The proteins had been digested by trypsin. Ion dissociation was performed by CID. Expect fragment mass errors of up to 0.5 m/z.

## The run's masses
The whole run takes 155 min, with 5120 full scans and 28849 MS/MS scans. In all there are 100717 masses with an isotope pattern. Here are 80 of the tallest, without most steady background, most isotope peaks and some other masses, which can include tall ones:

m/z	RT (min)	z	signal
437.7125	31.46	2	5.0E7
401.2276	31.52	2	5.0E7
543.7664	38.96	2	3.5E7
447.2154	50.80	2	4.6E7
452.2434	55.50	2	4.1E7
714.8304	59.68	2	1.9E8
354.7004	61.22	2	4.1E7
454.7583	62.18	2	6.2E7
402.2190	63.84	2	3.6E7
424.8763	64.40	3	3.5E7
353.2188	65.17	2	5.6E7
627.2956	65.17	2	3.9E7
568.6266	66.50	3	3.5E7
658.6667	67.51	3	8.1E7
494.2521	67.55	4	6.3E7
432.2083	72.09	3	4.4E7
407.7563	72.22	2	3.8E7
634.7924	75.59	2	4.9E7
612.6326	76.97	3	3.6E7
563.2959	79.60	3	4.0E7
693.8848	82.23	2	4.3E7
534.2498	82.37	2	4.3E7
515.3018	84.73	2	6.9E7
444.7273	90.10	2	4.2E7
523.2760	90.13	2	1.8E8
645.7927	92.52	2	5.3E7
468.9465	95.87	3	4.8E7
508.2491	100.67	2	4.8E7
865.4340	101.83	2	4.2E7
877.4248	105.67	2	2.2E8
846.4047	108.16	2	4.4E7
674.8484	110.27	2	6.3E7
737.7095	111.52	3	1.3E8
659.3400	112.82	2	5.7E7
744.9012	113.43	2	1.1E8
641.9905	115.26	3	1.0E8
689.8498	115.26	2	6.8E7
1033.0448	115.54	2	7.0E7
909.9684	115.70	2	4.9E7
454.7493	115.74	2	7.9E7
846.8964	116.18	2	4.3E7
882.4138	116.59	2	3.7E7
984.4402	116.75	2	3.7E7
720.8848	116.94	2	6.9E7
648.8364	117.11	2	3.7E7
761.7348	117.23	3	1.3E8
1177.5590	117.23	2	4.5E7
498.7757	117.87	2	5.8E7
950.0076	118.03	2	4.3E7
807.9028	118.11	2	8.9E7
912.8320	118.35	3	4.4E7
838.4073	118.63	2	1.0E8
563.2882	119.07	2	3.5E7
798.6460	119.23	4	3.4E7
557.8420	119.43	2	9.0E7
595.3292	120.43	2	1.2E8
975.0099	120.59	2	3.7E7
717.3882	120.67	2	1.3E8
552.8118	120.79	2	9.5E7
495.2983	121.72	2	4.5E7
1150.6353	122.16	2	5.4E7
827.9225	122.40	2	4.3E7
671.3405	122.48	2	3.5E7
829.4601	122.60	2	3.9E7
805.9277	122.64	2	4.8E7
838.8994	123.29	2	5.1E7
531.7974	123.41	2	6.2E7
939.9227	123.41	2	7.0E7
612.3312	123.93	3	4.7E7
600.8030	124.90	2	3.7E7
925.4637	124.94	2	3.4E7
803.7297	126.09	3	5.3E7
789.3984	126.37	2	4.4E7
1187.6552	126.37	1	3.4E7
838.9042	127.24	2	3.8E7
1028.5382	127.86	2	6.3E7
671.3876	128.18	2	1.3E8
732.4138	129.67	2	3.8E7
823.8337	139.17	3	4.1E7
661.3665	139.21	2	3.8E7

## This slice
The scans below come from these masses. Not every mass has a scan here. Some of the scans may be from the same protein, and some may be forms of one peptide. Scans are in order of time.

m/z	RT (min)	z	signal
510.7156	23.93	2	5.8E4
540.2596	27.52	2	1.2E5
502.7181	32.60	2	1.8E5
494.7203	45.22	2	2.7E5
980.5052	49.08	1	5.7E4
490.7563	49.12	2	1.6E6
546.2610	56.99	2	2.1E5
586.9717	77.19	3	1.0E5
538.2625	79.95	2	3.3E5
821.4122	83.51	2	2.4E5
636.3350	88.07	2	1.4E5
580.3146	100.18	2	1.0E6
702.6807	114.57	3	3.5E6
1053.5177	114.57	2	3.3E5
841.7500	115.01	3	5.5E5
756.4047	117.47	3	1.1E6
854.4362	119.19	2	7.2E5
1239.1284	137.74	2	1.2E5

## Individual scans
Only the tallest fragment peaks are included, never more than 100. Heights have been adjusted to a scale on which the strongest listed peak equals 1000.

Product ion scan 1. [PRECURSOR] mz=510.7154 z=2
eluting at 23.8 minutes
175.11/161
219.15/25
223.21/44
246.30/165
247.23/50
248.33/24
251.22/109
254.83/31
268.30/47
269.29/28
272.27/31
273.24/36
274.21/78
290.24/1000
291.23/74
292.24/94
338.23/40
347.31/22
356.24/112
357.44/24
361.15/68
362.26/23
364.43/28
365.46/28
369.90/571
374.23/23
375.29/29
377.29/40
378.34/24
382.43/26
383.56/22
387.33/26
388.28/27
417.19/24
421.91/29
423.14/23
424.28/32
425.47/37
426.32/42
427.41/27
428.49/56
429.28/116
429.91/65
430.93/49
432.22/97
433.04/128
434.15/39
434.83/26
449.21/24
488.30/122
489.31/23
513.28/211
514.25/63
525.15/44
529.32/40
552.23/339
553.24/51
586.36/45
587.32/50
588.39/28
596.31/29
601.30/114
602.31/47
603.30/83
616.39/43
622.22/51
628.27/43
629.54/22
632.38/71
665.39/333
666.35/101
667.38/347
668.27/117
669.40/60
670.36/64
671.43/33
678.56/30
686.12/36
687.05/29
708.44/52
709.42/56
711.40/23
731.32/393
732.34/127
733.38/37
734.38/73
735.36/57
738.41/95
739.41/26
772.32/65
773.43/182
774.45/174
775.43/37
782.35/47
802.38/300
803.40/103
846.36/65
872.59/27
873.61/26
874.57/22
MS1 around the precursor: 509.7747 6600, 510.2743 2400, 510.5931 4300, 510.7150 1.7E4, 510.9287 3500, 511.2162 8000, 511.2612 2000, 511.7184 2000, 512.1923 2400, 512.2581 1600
Assignments:
175.11 → y1 +R
290.24 → y2 +D
552.23 → y4 +M[Oxidation]D
665.39 → y5 +L
802.38 → y6 +H
219.15 → b2 +AM[Oxidation]
356.24 → b3 +H
616.39 → b5 +LM[Oxidation]
731.32 → b6 +D
846.36 → b7 +D
338.23 → b3-H2O
357.44 → b3 iso1
553.24 → y4 iso1
666.35 → y5 iso1
732.34 → b6 iso1
803.40 → y6 iso1
Suggested sequence: AM[Oxidation]HLM[Oxidation]DDR
ID confidence: high, 98%
Alternatives: none in contention
Source protein: Glutaredoxin (grxC, Q6MNE8)

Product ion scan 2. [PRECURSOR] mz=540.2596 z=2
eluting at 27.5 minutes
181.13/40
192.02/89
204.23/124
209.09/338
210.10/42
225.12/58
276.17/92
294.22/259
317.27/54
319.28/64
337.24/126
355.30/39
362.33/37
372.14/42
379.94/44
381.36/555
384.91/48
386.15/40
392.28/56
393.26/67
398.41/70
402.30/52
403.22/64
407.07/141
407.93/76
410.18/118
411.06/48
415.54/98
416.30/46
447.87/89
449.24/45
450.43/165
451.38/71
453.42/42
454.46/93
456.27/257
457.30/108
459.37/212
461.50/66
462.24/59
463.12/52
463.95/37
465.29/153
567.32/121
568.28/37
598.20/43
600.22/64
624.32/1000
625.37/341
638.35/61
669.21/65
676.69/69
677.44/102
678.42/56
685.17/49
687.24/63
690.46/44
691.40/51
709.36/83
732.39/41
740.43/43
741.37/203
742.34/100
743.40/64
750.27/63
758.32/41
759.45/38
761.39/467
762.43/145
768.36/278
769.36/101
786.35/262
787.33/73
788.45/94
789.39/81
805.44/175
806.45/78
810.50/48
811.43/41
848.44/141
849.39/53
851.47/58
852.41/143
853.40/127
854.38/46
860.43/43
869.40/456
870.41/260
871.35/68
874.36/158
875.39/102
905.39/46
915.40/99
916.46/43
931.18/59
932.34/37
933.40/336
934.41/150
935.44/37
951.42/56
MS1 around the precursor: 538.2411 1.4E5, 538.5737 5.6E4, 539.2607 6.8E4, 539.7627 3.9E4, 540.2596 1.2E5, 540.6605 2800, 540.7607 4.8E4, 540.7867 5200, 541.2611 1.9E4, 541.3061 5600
Assignments:
294.22 → y2 +FK
393.26 → y3 +V
567.32 → y5 +SS
624.32 → y6 +G
761.39 → y7 +H
381.36 → y7++
848.44 → y8 +S
319.28 → b4
456.27 → b5 +H
600.22 → b7 +GS
687.24 → b8 +S
786.35 → b9 +V
933.40 → b10 +F
276.17 → y2-H2O
462.24 → y4-H2O
669.21 → b8-H2O
768.36 → b9-H2O
915.40 → b10-H2O
204.23 → a3
457.30 → b5 iso1
568.28 → y5 iso1
625.37 → y6 iso1
762.43 → y7 iso1
769.36 → b9-H2O iso1
787.33 → b9 iso1
849.39 → y8 iso1
916.46 → b10-H2O iso1
934.41 → b10 iso1
Suggested sequence: SGSSHGSSVFK
ID confidence: high, 99%
Alternatives: none in contention
Source protein: histidine kinase (Bd3126, Q6MIM8)

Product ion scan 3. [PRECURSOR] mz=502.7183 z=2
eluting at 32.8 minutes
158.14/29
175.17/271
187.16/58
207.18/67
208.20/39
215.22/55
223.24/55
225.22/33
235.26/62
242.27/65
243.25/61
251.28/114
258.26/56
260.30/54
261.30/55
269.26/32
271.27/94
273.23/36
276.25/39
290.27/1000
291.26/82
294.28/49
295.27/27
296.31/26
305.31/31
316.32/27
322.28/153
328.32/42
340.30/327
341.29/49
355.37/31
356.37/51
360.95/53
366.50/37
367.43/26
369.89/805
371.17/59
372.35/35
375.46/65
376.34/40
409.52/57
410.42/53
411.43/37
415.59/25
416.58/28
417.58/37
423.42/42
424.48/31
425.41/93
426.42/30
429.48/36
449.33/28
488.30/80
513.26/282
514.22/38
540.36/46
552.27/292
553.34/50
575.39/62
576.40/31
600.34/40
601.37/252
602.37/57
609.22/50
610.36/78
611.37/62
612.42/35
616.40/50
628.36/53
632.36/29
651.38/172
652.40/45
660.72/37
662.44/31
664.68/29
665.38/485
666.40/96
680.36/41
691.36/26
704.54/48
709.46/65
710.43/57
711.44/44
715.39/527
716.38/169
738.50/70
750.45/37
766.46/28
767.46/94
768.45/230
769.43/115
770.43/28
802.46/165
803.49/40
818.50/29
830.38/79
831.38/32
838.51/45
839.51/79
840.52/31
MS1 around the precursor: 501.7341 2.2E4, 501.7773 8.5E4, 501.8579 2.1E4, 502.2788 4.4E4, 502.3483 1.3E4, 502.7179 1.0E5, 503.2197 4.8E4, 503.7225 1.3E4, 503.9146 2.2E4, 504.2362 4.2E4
Against scan 1, this peptide measures about 15.99 Da lighter. The peaks in common include scan 1's y2, y4, y5 and y6. Shifted by that mass: scan 1's b3 to 340.30, b5 to 600.34, b6 to 715.39, b7 to 830.38.
Assignments:
290.27 → y2 +DR
552.27 → y4 +M[Oxidation]D
665.38 → y5 +L
802.46 → y6 +H
340.30 → b3 +AMH
600.34 → b5 +LM[Oxidation]
715.39 → b6 +D
830.38 → b7 +D
158.14 → y1-NH3
273.23 → y2-NH3
322.28 → b3-H2O
175.17 → y1 or a2
553.34 → y4 iso1
666.40 → y5 iso1
716.38 → b6 iso1
803.49 → y6 iso1
831.38 → b7 iso1
Suggested sequence: AMHLM[Oxidation]DDR
ID confidence: high, 98%
Alternatives: none in contention
Source protein: Glutaredoxin (grxC, Q6MNE8)

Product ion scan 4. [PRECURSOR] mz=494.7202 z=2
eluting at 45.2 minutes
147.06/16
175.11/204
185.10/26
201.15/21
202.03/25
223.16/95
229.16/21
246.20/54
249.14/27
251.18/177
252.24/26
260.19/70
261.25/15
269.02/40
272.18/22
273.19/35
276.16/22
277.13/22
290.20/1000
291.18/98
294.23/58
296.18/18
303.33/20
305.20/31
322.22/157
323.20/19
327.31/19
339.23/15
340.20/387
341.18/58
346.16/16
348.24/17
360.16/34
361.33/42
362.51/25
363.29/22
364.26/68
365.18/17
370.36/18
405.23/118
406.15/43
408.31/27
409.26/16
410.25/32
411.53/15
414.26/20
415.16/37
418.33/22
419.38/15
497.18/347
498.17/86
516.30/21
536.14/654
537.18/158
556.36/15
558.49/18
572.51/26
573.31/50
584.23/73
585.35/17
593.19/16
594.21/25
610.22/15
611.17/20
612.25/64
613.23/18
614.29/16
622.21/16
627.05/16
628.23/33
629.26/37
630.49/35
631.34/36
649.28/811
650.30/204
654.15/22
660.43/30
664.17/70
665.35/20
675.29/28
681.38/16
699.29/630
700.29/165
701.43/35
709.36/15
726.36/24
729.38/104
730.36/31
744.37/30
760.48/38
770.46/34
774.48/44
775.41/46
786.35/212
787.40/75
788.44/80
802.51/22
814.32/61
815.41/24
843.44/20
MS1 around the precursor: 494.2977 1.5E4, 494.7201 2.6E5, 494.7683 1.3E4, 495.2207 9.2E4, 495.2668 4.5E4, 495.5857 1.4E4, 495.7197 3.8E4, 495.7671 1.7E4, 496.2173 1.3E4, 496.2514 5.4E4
Relative to scan 3, this peptide measures about 16.00 Da lighter. Recurring here: that scan's b3 and y2. Moved by the same mass: scan 3's b5 to 584.23, b6 to 699.29, b7 to 814.32, y4 to 536.14, y5 to 649.28.
Assignments:
290.20 → y2 +DR
405.23 → y3 +D
536.14 → y4 +M
649.28 → y5 +L
786.35 → y6 +H
340.20 → b3 +AMH
584.23 → b5 +LM
699.29 → b6 +D
814.32 → b7 +D
272.18 → y2-H2O
631.34 → y5-H2O
185.10 → b2-H2O
322.22 → b3-H2O
175.11 → y1 or a2
406.15 → y3 iso1
537.18 → y4 iso1
585.35 → b5 iso1
650.30 → y5 iso1
700.29 → b6 iso1
787.40 → y6 iso1
815.41 → b7 iso1
Suggested sequence: AMHLMDDR
ID confidence: high, 99%
Alternatives: none in contention
Source protein: Glutaredoxin (grxC, Q6MNE8)

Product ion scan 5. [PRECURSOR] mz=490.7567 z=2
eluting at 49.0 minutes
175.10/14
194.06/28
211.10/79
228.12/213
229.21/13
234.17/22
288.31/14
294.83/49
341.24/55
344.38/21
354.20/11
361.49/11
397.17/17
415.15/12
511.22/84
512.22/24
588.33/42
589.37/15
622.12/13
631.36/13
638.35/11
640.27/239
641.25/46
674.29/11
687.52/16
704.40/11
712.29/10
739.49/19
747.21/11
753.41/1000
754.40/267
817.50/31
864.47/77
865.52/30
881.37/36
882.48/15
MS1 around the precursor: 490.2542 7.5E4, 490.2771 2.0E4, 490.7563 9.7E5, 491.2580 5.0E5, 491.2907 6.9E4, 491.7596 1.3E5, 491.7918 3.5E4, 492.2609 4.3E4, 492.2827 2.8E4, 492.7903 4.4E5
Assignments:
234.17 → y2 +SK
397.17 → y3 +Y
511.22 → y4 +N
640.27 → y5 +E
753.41 → y6 +L
881.37 → y7 +Q
228.12 → b2 +VQ
341.24 → b3 +L
864.47 → y7-NH3
211.10 → b2-NH3
817.50 → b7-NH3
512.22 → y4 iso1
641.25 → y5 iso1
754.40 → y6 iso1
865.52 → y7-NH3 iso1
882.48 → y7 iso1
Suggested sequence: VQLENYSK
ID confidence: high, 99%
Alternatives: none in contention
Source protein: histidine kinase (cheA, Q6MKI4)

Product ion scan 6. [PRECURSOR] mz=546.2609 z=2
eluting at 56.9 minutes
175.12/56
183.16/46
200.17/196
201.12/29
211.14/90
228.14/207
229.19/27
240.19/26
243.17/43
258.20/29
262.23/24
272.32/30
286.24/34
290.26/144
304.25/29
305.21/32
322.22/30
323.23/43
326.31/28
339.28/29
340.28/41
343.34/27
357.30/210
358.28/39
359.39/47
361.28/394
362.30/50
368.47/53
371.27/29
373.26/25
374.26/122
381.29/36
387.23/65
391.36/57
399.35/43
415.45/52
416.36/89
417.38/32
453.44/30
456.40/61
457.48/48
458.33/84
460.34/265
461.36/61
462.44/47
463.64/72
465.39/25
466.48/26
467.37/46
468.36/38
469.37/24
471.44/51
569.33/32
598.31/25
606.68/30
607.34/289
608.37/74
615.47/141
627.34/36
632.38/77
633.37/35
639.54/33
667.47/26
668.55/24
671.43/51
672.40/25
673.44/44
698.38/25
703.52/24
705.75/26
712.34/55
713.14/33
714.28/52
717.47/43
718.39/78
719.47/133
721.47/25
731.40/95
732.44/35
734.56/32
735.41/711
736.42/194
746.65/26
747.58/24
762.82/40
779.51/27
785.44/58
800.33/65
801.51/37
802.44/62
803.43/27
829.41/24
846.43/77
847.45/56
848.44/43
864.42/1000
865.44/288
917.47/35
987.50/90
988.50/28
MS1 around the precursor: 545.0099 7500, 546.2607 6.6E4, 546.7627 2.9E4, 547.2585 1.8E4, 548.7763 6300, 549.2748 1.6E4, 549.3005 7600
Assignments:
175.12 → y1 +R
290.26 → y2 +D
361.28 → y3 +A
460.34 → y4 +V
607.34 → y5 +M[Oxidation]
735.41 → y6 +Q
864.42 → y7 +E
228.14 → b2 +NL
357.30 → b3 +E
632.38 → b5 +QM[Oxidation]
731.40 → b6 +V
802.44 → b7 +A
917.47 → b8 +D
718.39 → y6-NH3
846.43 → y7-H2O
211.14 → b2-NH3
339.28 → b3-H2O
340.28 → b3-NH3
467.37 → b4-H2O
785.44 → b7-NH3
200.17 → a2
358.28 → b3 iso1
362.30 → y3 iso1
461.36 → y4 iso1
608.37 → y5 iso1
633.37 → b5 iso1
732.44 → b6 iso1
736.42 → y6 iso1
803.43 → b7 iso1
865.44 → y7 iso1
Suggested sequence: NLEQM[Oxidation]VADR
ID confidence: high, 99%
Alternatives: none in contention
Source protein: histidine kinase (cheA, Q6MKI4)

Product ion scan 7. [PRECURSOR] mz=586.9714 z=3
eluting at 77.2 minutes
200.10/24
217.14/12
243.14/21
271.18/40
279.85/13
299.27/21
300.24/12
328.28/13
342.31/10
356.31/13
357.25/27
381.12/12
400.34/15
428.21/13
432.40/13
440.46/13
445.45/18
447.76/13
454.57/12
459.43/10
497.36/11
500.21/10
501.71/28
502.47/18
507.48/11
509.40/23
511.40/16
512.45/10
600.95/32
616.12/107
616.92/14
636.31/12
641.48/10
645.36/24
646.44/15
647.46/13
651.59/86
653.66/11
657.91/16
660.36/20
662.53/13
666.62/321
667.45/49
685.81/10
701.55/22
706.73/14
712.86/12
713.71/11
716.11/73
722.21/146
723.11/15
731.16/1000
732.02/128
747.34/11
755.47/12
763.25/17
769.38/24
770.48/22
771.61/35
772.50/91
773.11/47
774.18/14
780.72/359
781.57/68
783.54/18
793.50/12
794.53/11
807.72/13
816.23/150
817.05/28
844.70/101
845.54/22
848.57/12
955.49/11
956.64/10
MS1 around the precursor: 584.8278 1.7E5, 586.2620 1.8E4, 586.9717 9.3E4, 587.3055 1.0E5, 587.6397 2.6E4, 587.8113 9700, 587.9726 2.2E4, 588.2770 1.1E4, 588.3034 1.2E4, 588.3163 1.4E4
Assignments:
501.71 → y8++
616.12 → y10++ +VE
666.62 → y11++ +T
731.16 → y12++ +E
780.72 → y13++ +V
816.23 → y14++ +A
844.70 → y15++ +G
200.10 → b3 +AGA
299.27 → b4 +V
722.21 → y12-H2O++ or y12-NH3++
Suggested sequence: AGAVETVELESDNRIR
ID confidence: high, 99%
Alternatives: none in contention
Source protein: ABC-type multidrug transport system substrate-binding protein (Bd1770, Q6MM72)

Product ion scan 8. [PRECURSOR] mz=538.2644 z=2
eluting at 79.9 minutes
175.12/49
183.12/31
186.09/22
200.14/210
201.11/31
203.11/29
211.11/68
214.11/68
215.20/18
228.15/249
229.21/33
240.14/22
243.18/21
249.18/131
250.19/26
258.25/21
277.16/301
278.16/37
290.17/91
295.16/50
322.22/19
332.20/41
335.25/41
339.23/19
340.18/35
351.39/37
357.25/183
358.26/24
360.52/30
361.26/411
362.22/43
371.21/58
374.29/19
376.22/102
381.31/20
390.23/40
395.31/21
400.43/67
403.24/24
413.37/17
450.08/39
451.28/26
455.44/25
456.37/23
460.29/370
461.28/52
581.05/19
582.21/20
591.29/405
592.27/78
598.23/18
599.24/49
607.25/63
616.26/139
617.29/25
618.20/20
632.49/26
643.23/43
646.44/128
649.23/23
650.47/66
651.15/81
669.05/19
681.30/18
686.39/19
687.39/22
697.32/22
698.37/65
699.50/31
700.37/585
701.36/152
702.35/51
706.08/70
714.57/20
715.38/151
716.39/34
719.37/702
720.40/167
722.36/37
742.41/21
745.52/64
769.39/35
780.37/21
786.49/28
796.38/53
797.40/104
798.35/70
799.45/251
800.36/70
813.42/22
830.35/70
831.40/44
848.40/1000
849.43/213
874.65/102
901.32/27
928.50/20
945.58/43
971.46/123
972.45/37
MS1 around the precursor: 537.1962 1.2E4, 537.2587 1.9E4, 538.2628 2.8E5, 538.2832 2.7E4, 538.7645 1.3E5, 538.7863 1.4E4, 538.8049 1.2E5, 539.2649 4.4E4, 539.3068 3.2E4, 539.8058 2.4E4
Compared with scan 6, the neutral mass is about 15.99 Da lighter. Shared peaks include that scan's b2, b3, y1, y2, y3 and y4. Shifted by that mass: scan 6's b5 to 616.26, b6 to 715.38, b7 to 786.49, y5 to 591.29, y6 to 719.37.
Assignments:
175.12 → y1 +R
290.17 → y2 +D
361.26 → y3 +A
460.29 → y4 +V
591.29 → y5 +M
719.37 → y6 +Q
848.40 → y7 +E
228.15 → b2 +NL
357.25 → b3 +E
616.26 → b5 +QM
715.38 → b6 +V
786.49 → b7 +A
211.11 → b2-NH3
339.23 → b3-H2O
340.18 → b3-NH3
599.24 → b5-NH3
697.32 → b6-H2O
698.37 → b6-NH3
769.39 → b7-NH3
200.14 → a2
687.39 → a6
358.26 → b3 iso1
362.22 → y3 iso1
461.28 → y4 iso1
592.27 → y5 iso1
617.29 → b5 iso1
699.50 → b6-NH3 iso1
716.39 → b6 iso1
720.40 → y6 iso1
849.43 → y7 iso1
Suggested sequence: NLEQMVADR
ID confidence: high, 99%
Alternatives: none in contention
Source protein: histidine kinase (cheA, Q6MKI4)

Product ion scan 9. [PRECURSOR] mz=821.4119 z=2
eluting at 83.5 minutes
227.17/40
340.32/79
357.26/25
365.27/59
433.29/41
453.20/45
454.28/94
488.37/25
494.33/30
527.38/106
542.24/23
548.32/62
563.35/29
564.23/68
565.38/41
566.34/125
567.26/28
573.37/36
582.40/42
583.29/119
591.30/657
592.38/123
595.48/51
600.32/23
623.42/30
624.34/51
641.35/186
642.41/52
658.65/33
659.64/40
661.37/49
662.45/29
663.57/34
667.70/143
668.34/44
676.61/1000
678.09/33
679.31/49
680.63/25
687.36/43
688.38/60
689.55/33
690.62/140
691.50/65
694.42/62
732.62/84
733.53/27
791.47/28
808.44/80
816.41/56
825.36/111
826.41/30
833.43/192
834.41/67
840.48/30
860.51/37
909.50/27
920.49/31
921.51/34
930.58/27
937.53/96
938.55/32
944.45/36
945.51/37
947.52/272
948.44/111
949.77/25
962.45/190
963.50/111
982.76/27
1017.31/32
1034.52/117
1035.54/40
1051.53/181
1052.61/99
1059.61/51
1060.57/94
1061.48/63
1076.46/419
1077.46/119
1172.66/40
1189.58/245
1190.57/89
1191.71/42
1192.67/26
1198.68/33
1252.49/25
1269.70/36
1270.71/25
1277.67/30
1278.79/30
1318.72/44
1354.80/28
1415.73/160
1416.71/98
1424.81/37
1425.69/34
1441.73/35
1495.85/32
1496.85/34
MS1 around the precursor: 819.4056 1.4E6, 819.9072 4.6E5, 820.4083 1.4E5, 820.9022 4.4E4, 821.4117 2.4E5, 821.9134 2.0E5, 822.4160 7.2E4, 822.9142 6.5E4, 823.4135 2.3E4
Assignments:
365.27 → y3 +M[Oxidation]AK
494.33 → y4 +E
591.30 → y5 +P
833.43 → y7 +QN
962.45 → y8 +E
1076.46 → y9 +N
1189.58 → y10 +L
1318.72 → y11 +E
1415.73 → y12 +P
227.17 → b2 +IL
453.20 → b4 +PE
566.34 → b5 +L
937.53 → b8 +NEQ
1051.53 → b9 +N
1277.67 → b11 +PE
1424.81 → b12 +M[Oxidation]
1495.85 → b13 +A
573.37 → y5-H2O
687.36 → y6-H2O
688.38 → y6-NH3
816.41 → y7-NH3
944.45 → y8-H2O
945.51 → y8-NH3
548.32 → b5-H2O
791.47 → b7-H2O
920.49 → b8-NH3
1034.52 → b9-NH3
909.50 → a8
567.26 → b5 iso1
592.38 → y5 iso1
689.55 → y6-NH3 iso1
834.41 → y7 iso1
938.55 → b8 iso1
963.50 → y8 iso1
1035.54 → b9-NH3 iso1
1052.61 → b9 iso1
1077.46 → y9 iso1
1190.57 → y10 iso1
1278.79 → b11 iso1
1416.71 → y12 iso1
1425.69 → b12 iso1
1496.85 → b13 iso1
Suggested sequence: ILPELNEQNPEM[Oxidation]AK
ID confidence: high, 99%
Alternatives: none in contention
Source protein: ABC-type multidrug transport system substrate-binding protein (Bd1770, Q6MM72)

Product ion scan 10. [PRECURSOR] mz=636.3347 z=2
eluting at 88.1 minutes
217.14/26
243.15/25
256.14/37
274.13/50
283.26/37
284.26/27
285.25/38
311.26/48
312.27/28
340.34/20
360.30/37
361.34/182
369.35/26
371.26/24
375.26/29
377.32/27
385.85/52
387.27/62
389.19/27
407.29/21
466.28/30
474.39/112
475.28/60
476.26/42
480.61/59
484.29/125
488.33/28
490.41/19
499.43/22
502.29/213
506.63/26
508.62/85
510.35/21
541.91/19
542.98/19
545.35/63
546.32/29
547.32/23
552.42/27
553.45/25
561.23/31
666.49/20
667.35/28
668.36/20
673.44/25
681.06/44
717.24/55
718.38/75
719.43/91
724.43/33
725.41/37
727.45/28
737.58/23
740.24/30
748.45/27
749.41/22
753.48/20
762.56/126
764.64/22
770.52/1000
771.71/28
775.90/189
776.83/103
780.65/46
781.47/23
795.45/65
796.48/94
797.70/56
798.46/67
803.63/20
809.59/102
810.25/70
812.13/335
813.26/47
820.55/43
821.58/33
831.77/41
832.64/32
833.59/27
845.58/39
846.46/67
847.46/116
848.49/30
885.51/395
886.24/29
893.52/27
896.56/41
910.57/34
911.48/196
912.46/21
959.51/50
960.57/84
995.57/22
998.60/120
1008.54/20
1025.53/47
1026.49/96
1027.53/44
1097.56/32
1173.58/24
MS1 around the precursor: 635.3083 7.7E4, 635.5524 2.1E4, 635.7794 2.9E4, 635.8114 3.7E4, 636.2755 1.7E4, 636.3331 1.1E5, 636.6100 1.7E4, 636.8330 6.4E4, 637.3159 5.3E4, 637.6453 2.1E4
Assignments:
361.34 → y3 +SVR
474.39 → y4 +L
545.35 → y5 +A
673.44 → y6 +Q
770.52 → y7 +P
885.51 → y8 +D
998.60 → y9 +L
274.13 → b3 +GSE
387.27 → b4 +L
502.29 → b5 +D
727.45 → b7 +PQ
798.46 → b8 +A
911.48 → b9 +L
1097.56 → b11 +SV
753.48 → y7-NH3
256.14 → b3-H2O
484.29 → b5-H2O
893.52 → b9-H2O
546.32 → y5 iso1
771.71 → y7 iso1
912.46 → b9 iso1
Suggested sequence: GSELDPQALSVR
ID confidence: high, 99%
Alternatives: none in contention
Source protein: histidine kinase (Bd3126, Q6MIM8)

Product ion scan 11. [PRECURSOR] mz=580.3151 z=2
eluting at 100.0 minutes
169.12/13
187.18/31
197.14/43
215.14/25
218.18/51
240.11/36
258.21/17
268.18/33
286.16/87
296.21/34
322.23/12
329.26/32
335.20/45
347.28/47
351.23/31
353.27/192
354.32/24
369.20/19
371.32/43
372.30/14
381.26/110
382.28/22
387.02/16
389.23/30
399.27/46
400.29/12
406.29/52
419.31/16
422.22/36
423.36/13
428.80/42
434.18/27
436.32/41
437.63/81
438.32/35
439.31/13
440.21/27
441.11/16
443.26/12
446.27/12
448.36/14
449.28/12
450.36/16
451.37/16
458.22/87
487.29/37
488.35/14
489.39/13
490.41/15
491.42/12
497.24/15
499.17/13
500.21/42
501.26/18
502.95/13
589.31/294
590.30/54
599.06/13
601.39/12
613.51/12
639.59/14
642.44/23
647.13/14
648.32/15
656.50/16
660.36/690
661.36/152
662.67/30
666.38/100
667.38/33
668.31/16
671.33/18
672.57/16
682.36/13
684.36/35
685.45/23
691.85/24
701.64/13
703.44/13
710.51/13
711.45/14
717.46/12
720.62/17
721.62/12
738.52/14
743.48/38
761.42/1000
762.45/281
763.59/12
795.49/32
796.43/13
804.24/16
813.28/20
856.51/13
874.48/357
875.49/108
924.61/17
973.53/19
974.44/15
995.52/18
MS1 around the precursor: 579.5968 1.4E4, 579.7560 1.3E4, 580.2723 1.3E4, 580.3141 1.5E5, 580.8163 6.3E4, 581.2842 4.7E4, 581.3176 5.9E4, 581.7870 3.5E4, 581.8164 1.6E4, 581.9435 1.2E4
Assignments:
218.18 → y2 +AK
347.28 → y3 +E
589.31 → y5 +LE
660.36 → y6 +A
761.42 → y7 +T
874.48 → y8 +I
437.63 → y8++
487.29 → y9++ +V
187.18 → b2 +EG
286.16 → b3 +V
399.27 → b4 +I
500.21 → b5 +T
684.36 → b7 +AL
329.26 → y3-H2O
458.22 → y4-H2O
642.44 → y6-H2O
743.48 → y7-H2O
268.18 → b3-H2O
381.26 → b4-H2O
666.38 → b7-H2O
795.49 → b8-H2O
371.32 → a4
382.28 → b4-H2O iso1
400.29 → b4 iso1
501.26 → b5 iso1
590.30 → y5 iso1
661.36 → y6 iso1
667.38 → b7-H2O iso1
762.45 → y7 iso1
796.43 → b8-H2O iso1
875.49 → y8 iso1
Suggested sequence: EGVITALEEAK
ID confidence: high, 99%
Alternatives: none in contention
Source protein: histidine kinase (cheA, Q6MKI4)

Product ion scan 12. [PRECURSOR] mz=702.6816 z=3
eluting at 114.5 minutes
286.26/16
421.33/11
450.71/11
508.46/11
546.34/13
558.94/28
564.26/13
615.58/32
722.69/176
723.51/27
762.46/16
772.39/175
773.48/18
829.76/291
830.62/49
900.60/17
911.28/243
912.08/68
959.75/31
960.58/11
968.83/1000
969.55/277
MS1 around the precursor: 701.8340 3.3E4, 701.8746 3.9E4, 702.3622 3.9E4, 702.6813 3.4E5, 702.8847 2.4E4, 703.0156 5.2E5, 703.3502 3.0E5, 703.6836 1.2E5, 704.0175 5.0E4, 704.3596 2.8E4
Assignments:
558.94 → y9++
615.58 → y10++ +L
722.69 → y12++ +VD
829.76 → y14++ +DV
911.28 → y15++ +Y
968.83 → y16++ +D
564.26 → b5
762.46 → b7 +VV
959.75 → y16-H2O++
Suggested sequence: GIDYDVVDLTDKPEEIER
ID confidence: high, 99%
Alternatives: none in contention
Source protein: Glutaredoxin (grxC, Q6MNE8)

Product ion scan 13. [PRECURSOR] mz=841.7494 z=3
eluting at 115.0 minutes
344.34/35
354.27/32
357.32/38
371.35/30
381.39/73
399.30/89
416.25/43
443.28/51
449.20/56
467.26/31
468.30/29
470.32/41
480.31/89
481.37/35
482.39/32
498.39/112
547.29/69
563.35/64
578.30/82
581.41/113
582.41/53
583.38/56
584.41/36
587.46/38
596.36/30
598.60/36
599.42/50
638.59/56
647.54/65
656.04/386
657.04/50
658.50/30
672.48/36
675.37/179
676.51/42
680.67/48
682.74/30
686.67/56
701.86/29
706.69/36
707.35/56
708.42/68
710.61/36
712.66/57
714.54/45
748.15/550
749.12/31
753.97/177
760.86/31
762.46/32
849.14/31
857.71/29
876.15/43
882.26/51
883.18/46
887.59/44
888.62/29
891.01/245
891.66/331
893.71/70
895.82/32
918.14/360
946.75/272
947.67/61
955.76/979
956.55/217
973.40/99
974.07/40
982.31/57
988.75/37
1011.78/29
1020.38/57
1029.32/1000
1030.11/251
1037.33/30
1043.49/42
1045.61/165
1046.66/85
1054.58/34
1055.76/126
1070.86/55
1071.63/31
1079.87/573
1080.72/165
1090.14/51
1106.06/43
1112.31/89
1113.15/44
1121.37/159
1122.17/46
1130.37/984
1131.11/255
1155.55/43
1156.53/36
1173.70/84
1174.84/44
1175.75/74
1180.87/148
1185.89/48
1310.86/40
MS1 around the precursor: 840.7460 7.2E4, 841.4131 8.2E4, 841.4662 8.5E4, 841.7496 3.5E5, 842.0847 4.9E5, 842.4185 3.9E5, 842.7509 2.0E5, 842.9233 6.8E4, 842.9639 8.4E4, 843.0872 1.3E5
Assignments:
416.25 → y4
547.29 → y5 +M
675.37 → y6 +Q
887.59 → y8 +LV
1045.61 → y10 +GT
1173.70 → y11 +Q
656.04 → y12++ +H
891.01 → y17++
955.76 → y18++ +E
1029.32 → y19++ +F
1079.87 → y20++ +T
1130.37 → y21++ +T
753.97 → y21+++
1180.87 → y22++ +T
467.26 → b4
1043.49 → b9
399.30 → y4-NH3
578.30 → y11-H2O++
946.75 → y18-H2O++
676.51 → y6 iso1
888.62 → y8 iso1
1046.66 → y10 iso1
1174.84 → y11 iso1
Suggested sequence: YTTTFENADGIHQGTLVQMAGLR
ID confidence: high, 99%
Alternatives: none in contention
Source protein: ABC-type multidrug transport system substrate-binding protein (Bd1770, Q6MM72)

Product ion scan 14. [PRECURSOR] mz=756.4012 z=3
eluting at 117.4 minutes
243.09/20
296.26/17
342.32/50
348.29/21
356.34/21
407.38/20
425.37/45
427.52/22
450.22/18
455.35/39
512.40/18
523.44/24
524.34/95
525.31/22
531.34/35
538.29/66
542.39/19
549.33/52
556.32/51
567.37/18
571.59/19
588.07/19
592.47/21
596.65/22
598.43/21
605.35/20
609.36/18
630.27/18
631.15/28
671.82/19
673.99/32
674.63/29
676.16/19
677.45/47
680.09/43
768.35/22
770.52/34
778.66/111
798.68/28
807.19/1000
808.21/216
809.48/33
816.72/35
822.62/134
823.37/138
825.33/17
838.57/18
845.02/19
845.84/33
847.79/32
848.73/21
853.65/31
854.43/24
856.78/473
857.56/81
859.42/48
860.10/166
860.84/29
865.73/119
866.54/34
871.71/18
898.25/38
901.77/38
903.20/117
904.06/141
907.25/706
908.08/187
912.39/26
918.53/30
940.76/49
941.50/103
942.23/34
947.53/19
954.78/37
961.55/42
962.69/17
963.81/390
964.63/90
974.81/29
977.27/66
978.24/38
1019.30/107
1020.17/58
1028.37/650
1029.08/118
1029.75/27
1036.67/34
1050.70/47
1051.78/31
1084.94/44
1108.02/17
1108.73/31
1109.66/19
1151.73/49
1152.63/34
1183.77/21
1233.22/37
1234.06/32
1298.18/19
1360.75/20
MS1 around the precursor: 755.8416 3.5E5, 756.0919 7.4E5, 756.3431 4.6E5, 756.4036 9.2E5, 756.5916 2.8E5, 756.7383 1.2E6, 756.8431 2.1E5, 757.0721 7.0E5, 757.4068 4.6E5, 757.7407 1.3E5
Assignments:
907.25 → y9
778.66 → y14++
807.19 → y15++ +G
856.78 → y16++ +V
963.81 → y18++ +LT
1028.37 → y19++ +E
556.32 → b5
908.08 → y9 iso1
Suggested sequence: VLELTVGNEEFEVIPGHSAVK
ID confidence: high, 99%
Alternatives: none in contention
Source protein: ABC-type multidrug transport system substrate-binding protein (Bd1770, Q6MM72)

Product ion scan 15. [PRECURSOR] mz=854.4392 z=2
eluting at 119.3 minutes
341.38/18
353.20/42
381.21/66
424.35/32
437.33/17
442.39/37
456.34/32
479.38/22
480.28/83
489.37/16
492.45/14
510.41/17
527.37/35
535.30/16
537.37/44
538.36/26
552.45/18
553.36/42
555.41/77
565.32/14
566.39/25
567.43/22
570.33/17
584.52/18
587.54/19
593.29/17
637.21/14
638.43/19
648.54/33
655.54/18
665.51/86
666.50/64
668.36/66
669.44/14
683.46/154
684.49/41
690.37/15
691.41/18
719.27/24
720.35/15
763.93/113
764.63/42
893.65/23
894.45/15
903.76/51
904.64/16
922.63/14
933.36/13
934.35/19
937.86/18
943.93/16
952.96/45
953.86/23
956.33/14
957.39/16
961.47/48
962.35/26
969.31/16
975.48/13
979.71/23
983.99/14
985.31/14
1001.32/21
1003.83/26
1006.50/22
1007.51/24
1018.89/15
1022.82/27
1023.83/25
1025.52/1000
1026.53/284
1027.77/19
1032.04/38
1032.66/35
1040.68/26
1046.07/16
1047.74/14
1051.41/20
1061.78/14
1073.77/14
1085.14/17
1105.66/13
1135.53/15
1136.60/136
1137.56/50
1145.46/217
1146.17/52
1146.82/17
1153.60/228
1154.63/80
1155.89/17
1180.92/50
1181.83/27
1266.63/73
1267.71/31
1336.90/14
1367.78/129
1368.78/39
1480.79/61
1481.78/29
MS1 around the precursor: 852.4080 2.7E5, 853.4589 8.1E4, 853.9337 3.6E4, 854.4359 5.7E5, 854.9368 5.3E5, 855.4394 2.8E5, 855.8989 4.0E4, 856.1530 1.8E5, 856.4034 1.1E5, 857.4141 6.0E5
Assignments:
553.36 → y5
668.36 → y6 +D
1025.52 → y9 +PIF
1153.60 → y10 +Q
1266.63 → y11 +L
1367.78 → y12 +T
1480.79 → y13 +I
442.39 → b4
555.41 → b5 +L
683.46 → b6 +Q
893.65 → b8 +PI
1040.68 → b9 +F
1007.51 → y9-H2O
1136.60 → y10-NH3
424.35 → b4-H2O
537.37 → b5-H2O
665.51 → b6-H2O
527.37 → a5
669.44 → y6 iso1
894.45 → b8 iso1
1026.53 → y9 iso1
1137.56 → y10-NH3 iso1
1154.63 → y10 iso1
1267.71 → y11 iso1
1368.78 → y12 iso1
1481.78 → y13 iso1
Suggested sequence: VQITLQPIFDSM[Oxidation]GDK
ID confidence: high, 99%
Alternatives: none in contention
Source protein: histidine kinase (cheA, Q6MKI4)

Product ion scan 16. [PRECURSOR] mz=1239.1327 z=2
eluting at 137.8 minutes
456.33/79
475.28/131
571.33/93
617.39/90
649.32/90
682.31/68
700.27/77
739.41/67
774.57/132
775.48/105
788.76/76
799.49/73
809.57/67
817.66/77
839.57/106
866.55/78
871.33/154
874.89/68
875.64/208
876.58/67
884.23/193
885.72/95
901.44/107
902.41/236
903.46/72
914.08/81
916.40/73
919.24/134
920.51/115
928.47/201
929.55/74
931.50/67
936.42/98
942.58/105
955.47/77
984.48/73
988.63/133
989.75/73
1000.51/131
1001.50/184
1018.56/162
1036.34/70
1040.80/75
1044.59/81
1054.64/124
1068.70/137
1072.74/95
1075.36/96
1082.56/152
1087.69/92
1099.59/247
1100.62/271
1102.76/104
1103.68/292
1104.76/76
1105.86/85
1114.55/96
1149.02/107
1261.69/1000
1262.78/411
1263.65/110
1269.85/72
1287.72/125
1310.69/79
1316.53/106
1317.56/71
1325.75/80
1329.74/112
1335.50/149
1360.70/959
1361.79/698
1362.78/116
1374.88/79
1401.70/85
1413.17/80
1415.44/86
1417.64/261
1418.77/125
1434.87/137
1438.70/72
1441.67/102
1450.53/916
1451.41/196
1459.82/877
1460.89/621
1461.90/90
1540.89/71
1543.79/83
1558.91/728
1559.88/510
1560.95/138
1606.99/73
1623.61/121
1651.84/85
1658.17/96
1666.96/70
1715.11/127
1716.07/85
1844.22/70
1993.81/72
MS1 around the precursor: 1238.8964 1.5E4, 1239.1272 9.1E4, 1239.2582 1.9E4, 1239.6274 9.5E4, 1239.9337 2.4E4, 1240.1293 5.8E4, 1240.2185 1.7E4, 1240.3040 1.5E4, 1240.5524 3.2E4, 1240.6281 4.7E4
Assignments:
475.28 → y4
774.57 → y7 +SLV
875.64 → y8 +T
988.63 → y9 +I
1103.68 → y10 +D
1261.69 → y12 +AS
1360.70 → y13 +V
1459.82 → y14 +V
1558.91 → y15 +V
1715.11 → y17 +GV
1018.56 → b10
1287.72 → b13 +VVA
1374.88 → b14 +S
1540.89 → y15-H2O
617.39 → b6-NH3
901.44 → b9-H2O
902.41 → b9-NH3
1000.51 → b10-H2O
1001.50 → b10-NH3
1099.59 → b11-H2O
1100.62 → b11-NH3
876.58 → y8 iso1
903.46 → b9-NH3 iso1
989.75 → y9 iso1
1104.76 → y10 iso1
1262.78 → y12 iso1
1361.79 → y13 iso1
1460.89 → y14 iso1
1559.88 → y15 iso1
1716.07 → y17 iso1
Suggested sequence: SNEGVM[Oxidation]EGVVVVASDITSLVEAQK
ID confidence: high, 99%
Alternatives: none in contention
Source protein: histidine kinase (cheA, Q6MKI4)

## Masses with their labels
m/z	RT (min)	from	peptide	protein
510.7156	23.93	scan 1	AM[Oxidation]HLM[Oxidation]DDR	grxC
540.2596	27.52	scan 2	SGSSHGSSVFK	histidine kinase (Q6MIM8)
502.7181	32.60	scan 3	AMHLM[Oxidation]DDR	grxC
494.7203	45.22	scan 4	AMHLMDDR	grxC
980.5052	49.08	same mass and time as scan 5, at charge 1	VQLENYSK	cheA
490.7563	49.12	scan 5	VQLENYSK	cheA
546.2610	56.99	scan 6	NLEQM[Oxidation]VADR	cheA
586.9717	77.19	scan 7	AGAVETVELESDNRIR	ABC-type multidrug transport system substrate-binding protein (Q6MM72)
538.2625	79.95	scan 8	NLEQMVADR	cheA
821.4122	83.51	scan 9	ILPELNEQNPEM[Oxidation]AK	ABC-type multidrug transport system substrate-binding protein (Q6MM72)
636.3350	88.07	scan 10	GSELDPQALSVR	histidine kinase (Q6MIM8)
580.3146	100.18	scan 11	EGVITALEEAK	cheA
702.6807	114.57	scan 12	GIDYDVVDLTDKPEEIER	grxC
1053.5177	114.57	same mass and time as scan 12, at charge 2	GIDYDVVDLTDKPEEIER	grxC
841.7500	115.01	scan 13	YTTTFENADGIHQGTLVQMAGLR	ABC-type multidrug transport system substrate-binding protein (Q6MM72)
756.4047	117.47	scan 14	VLELTVGNEEFEVIPGHSAVK	ABC-type multidrug transport system substrate-binding protein (Q6MM72)
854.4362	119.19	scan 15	VQITLQPIFDSM[Oxidation]GDK	cheA
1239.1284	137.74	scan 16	SNEGVM[Oxidation]EGVVVVASDITSLVEAQK	cheA

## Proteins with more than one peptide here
- Scans 1, 3, 4 and 12: 2 peptides of Glutaredoxin (grxC, Q6MNE8). These scans cover residues 32-57 of its 98 residues.
- Scans 2 and 10: 2 peptides of histidine kinase (Bd3126, Q6MIM8). These scans cover residues 93-104 and 215-225 of its 750 residues.
- Scans 5, 6, 8, 11, 15 and 16: 5 peptides of histidine kinase (cheA, Q6MKI4). These scans cover residues 88-102, 129-156 and 264-287 of its 649 residues.
- Scans 7, 9, 13 and 14: 4 peptides of ABC-type multidrug transport system substrate-binding protein (Bd1770, Q6MM72). These scans cover residues 44-82, 113-133 and 230-243 of its 317 residues.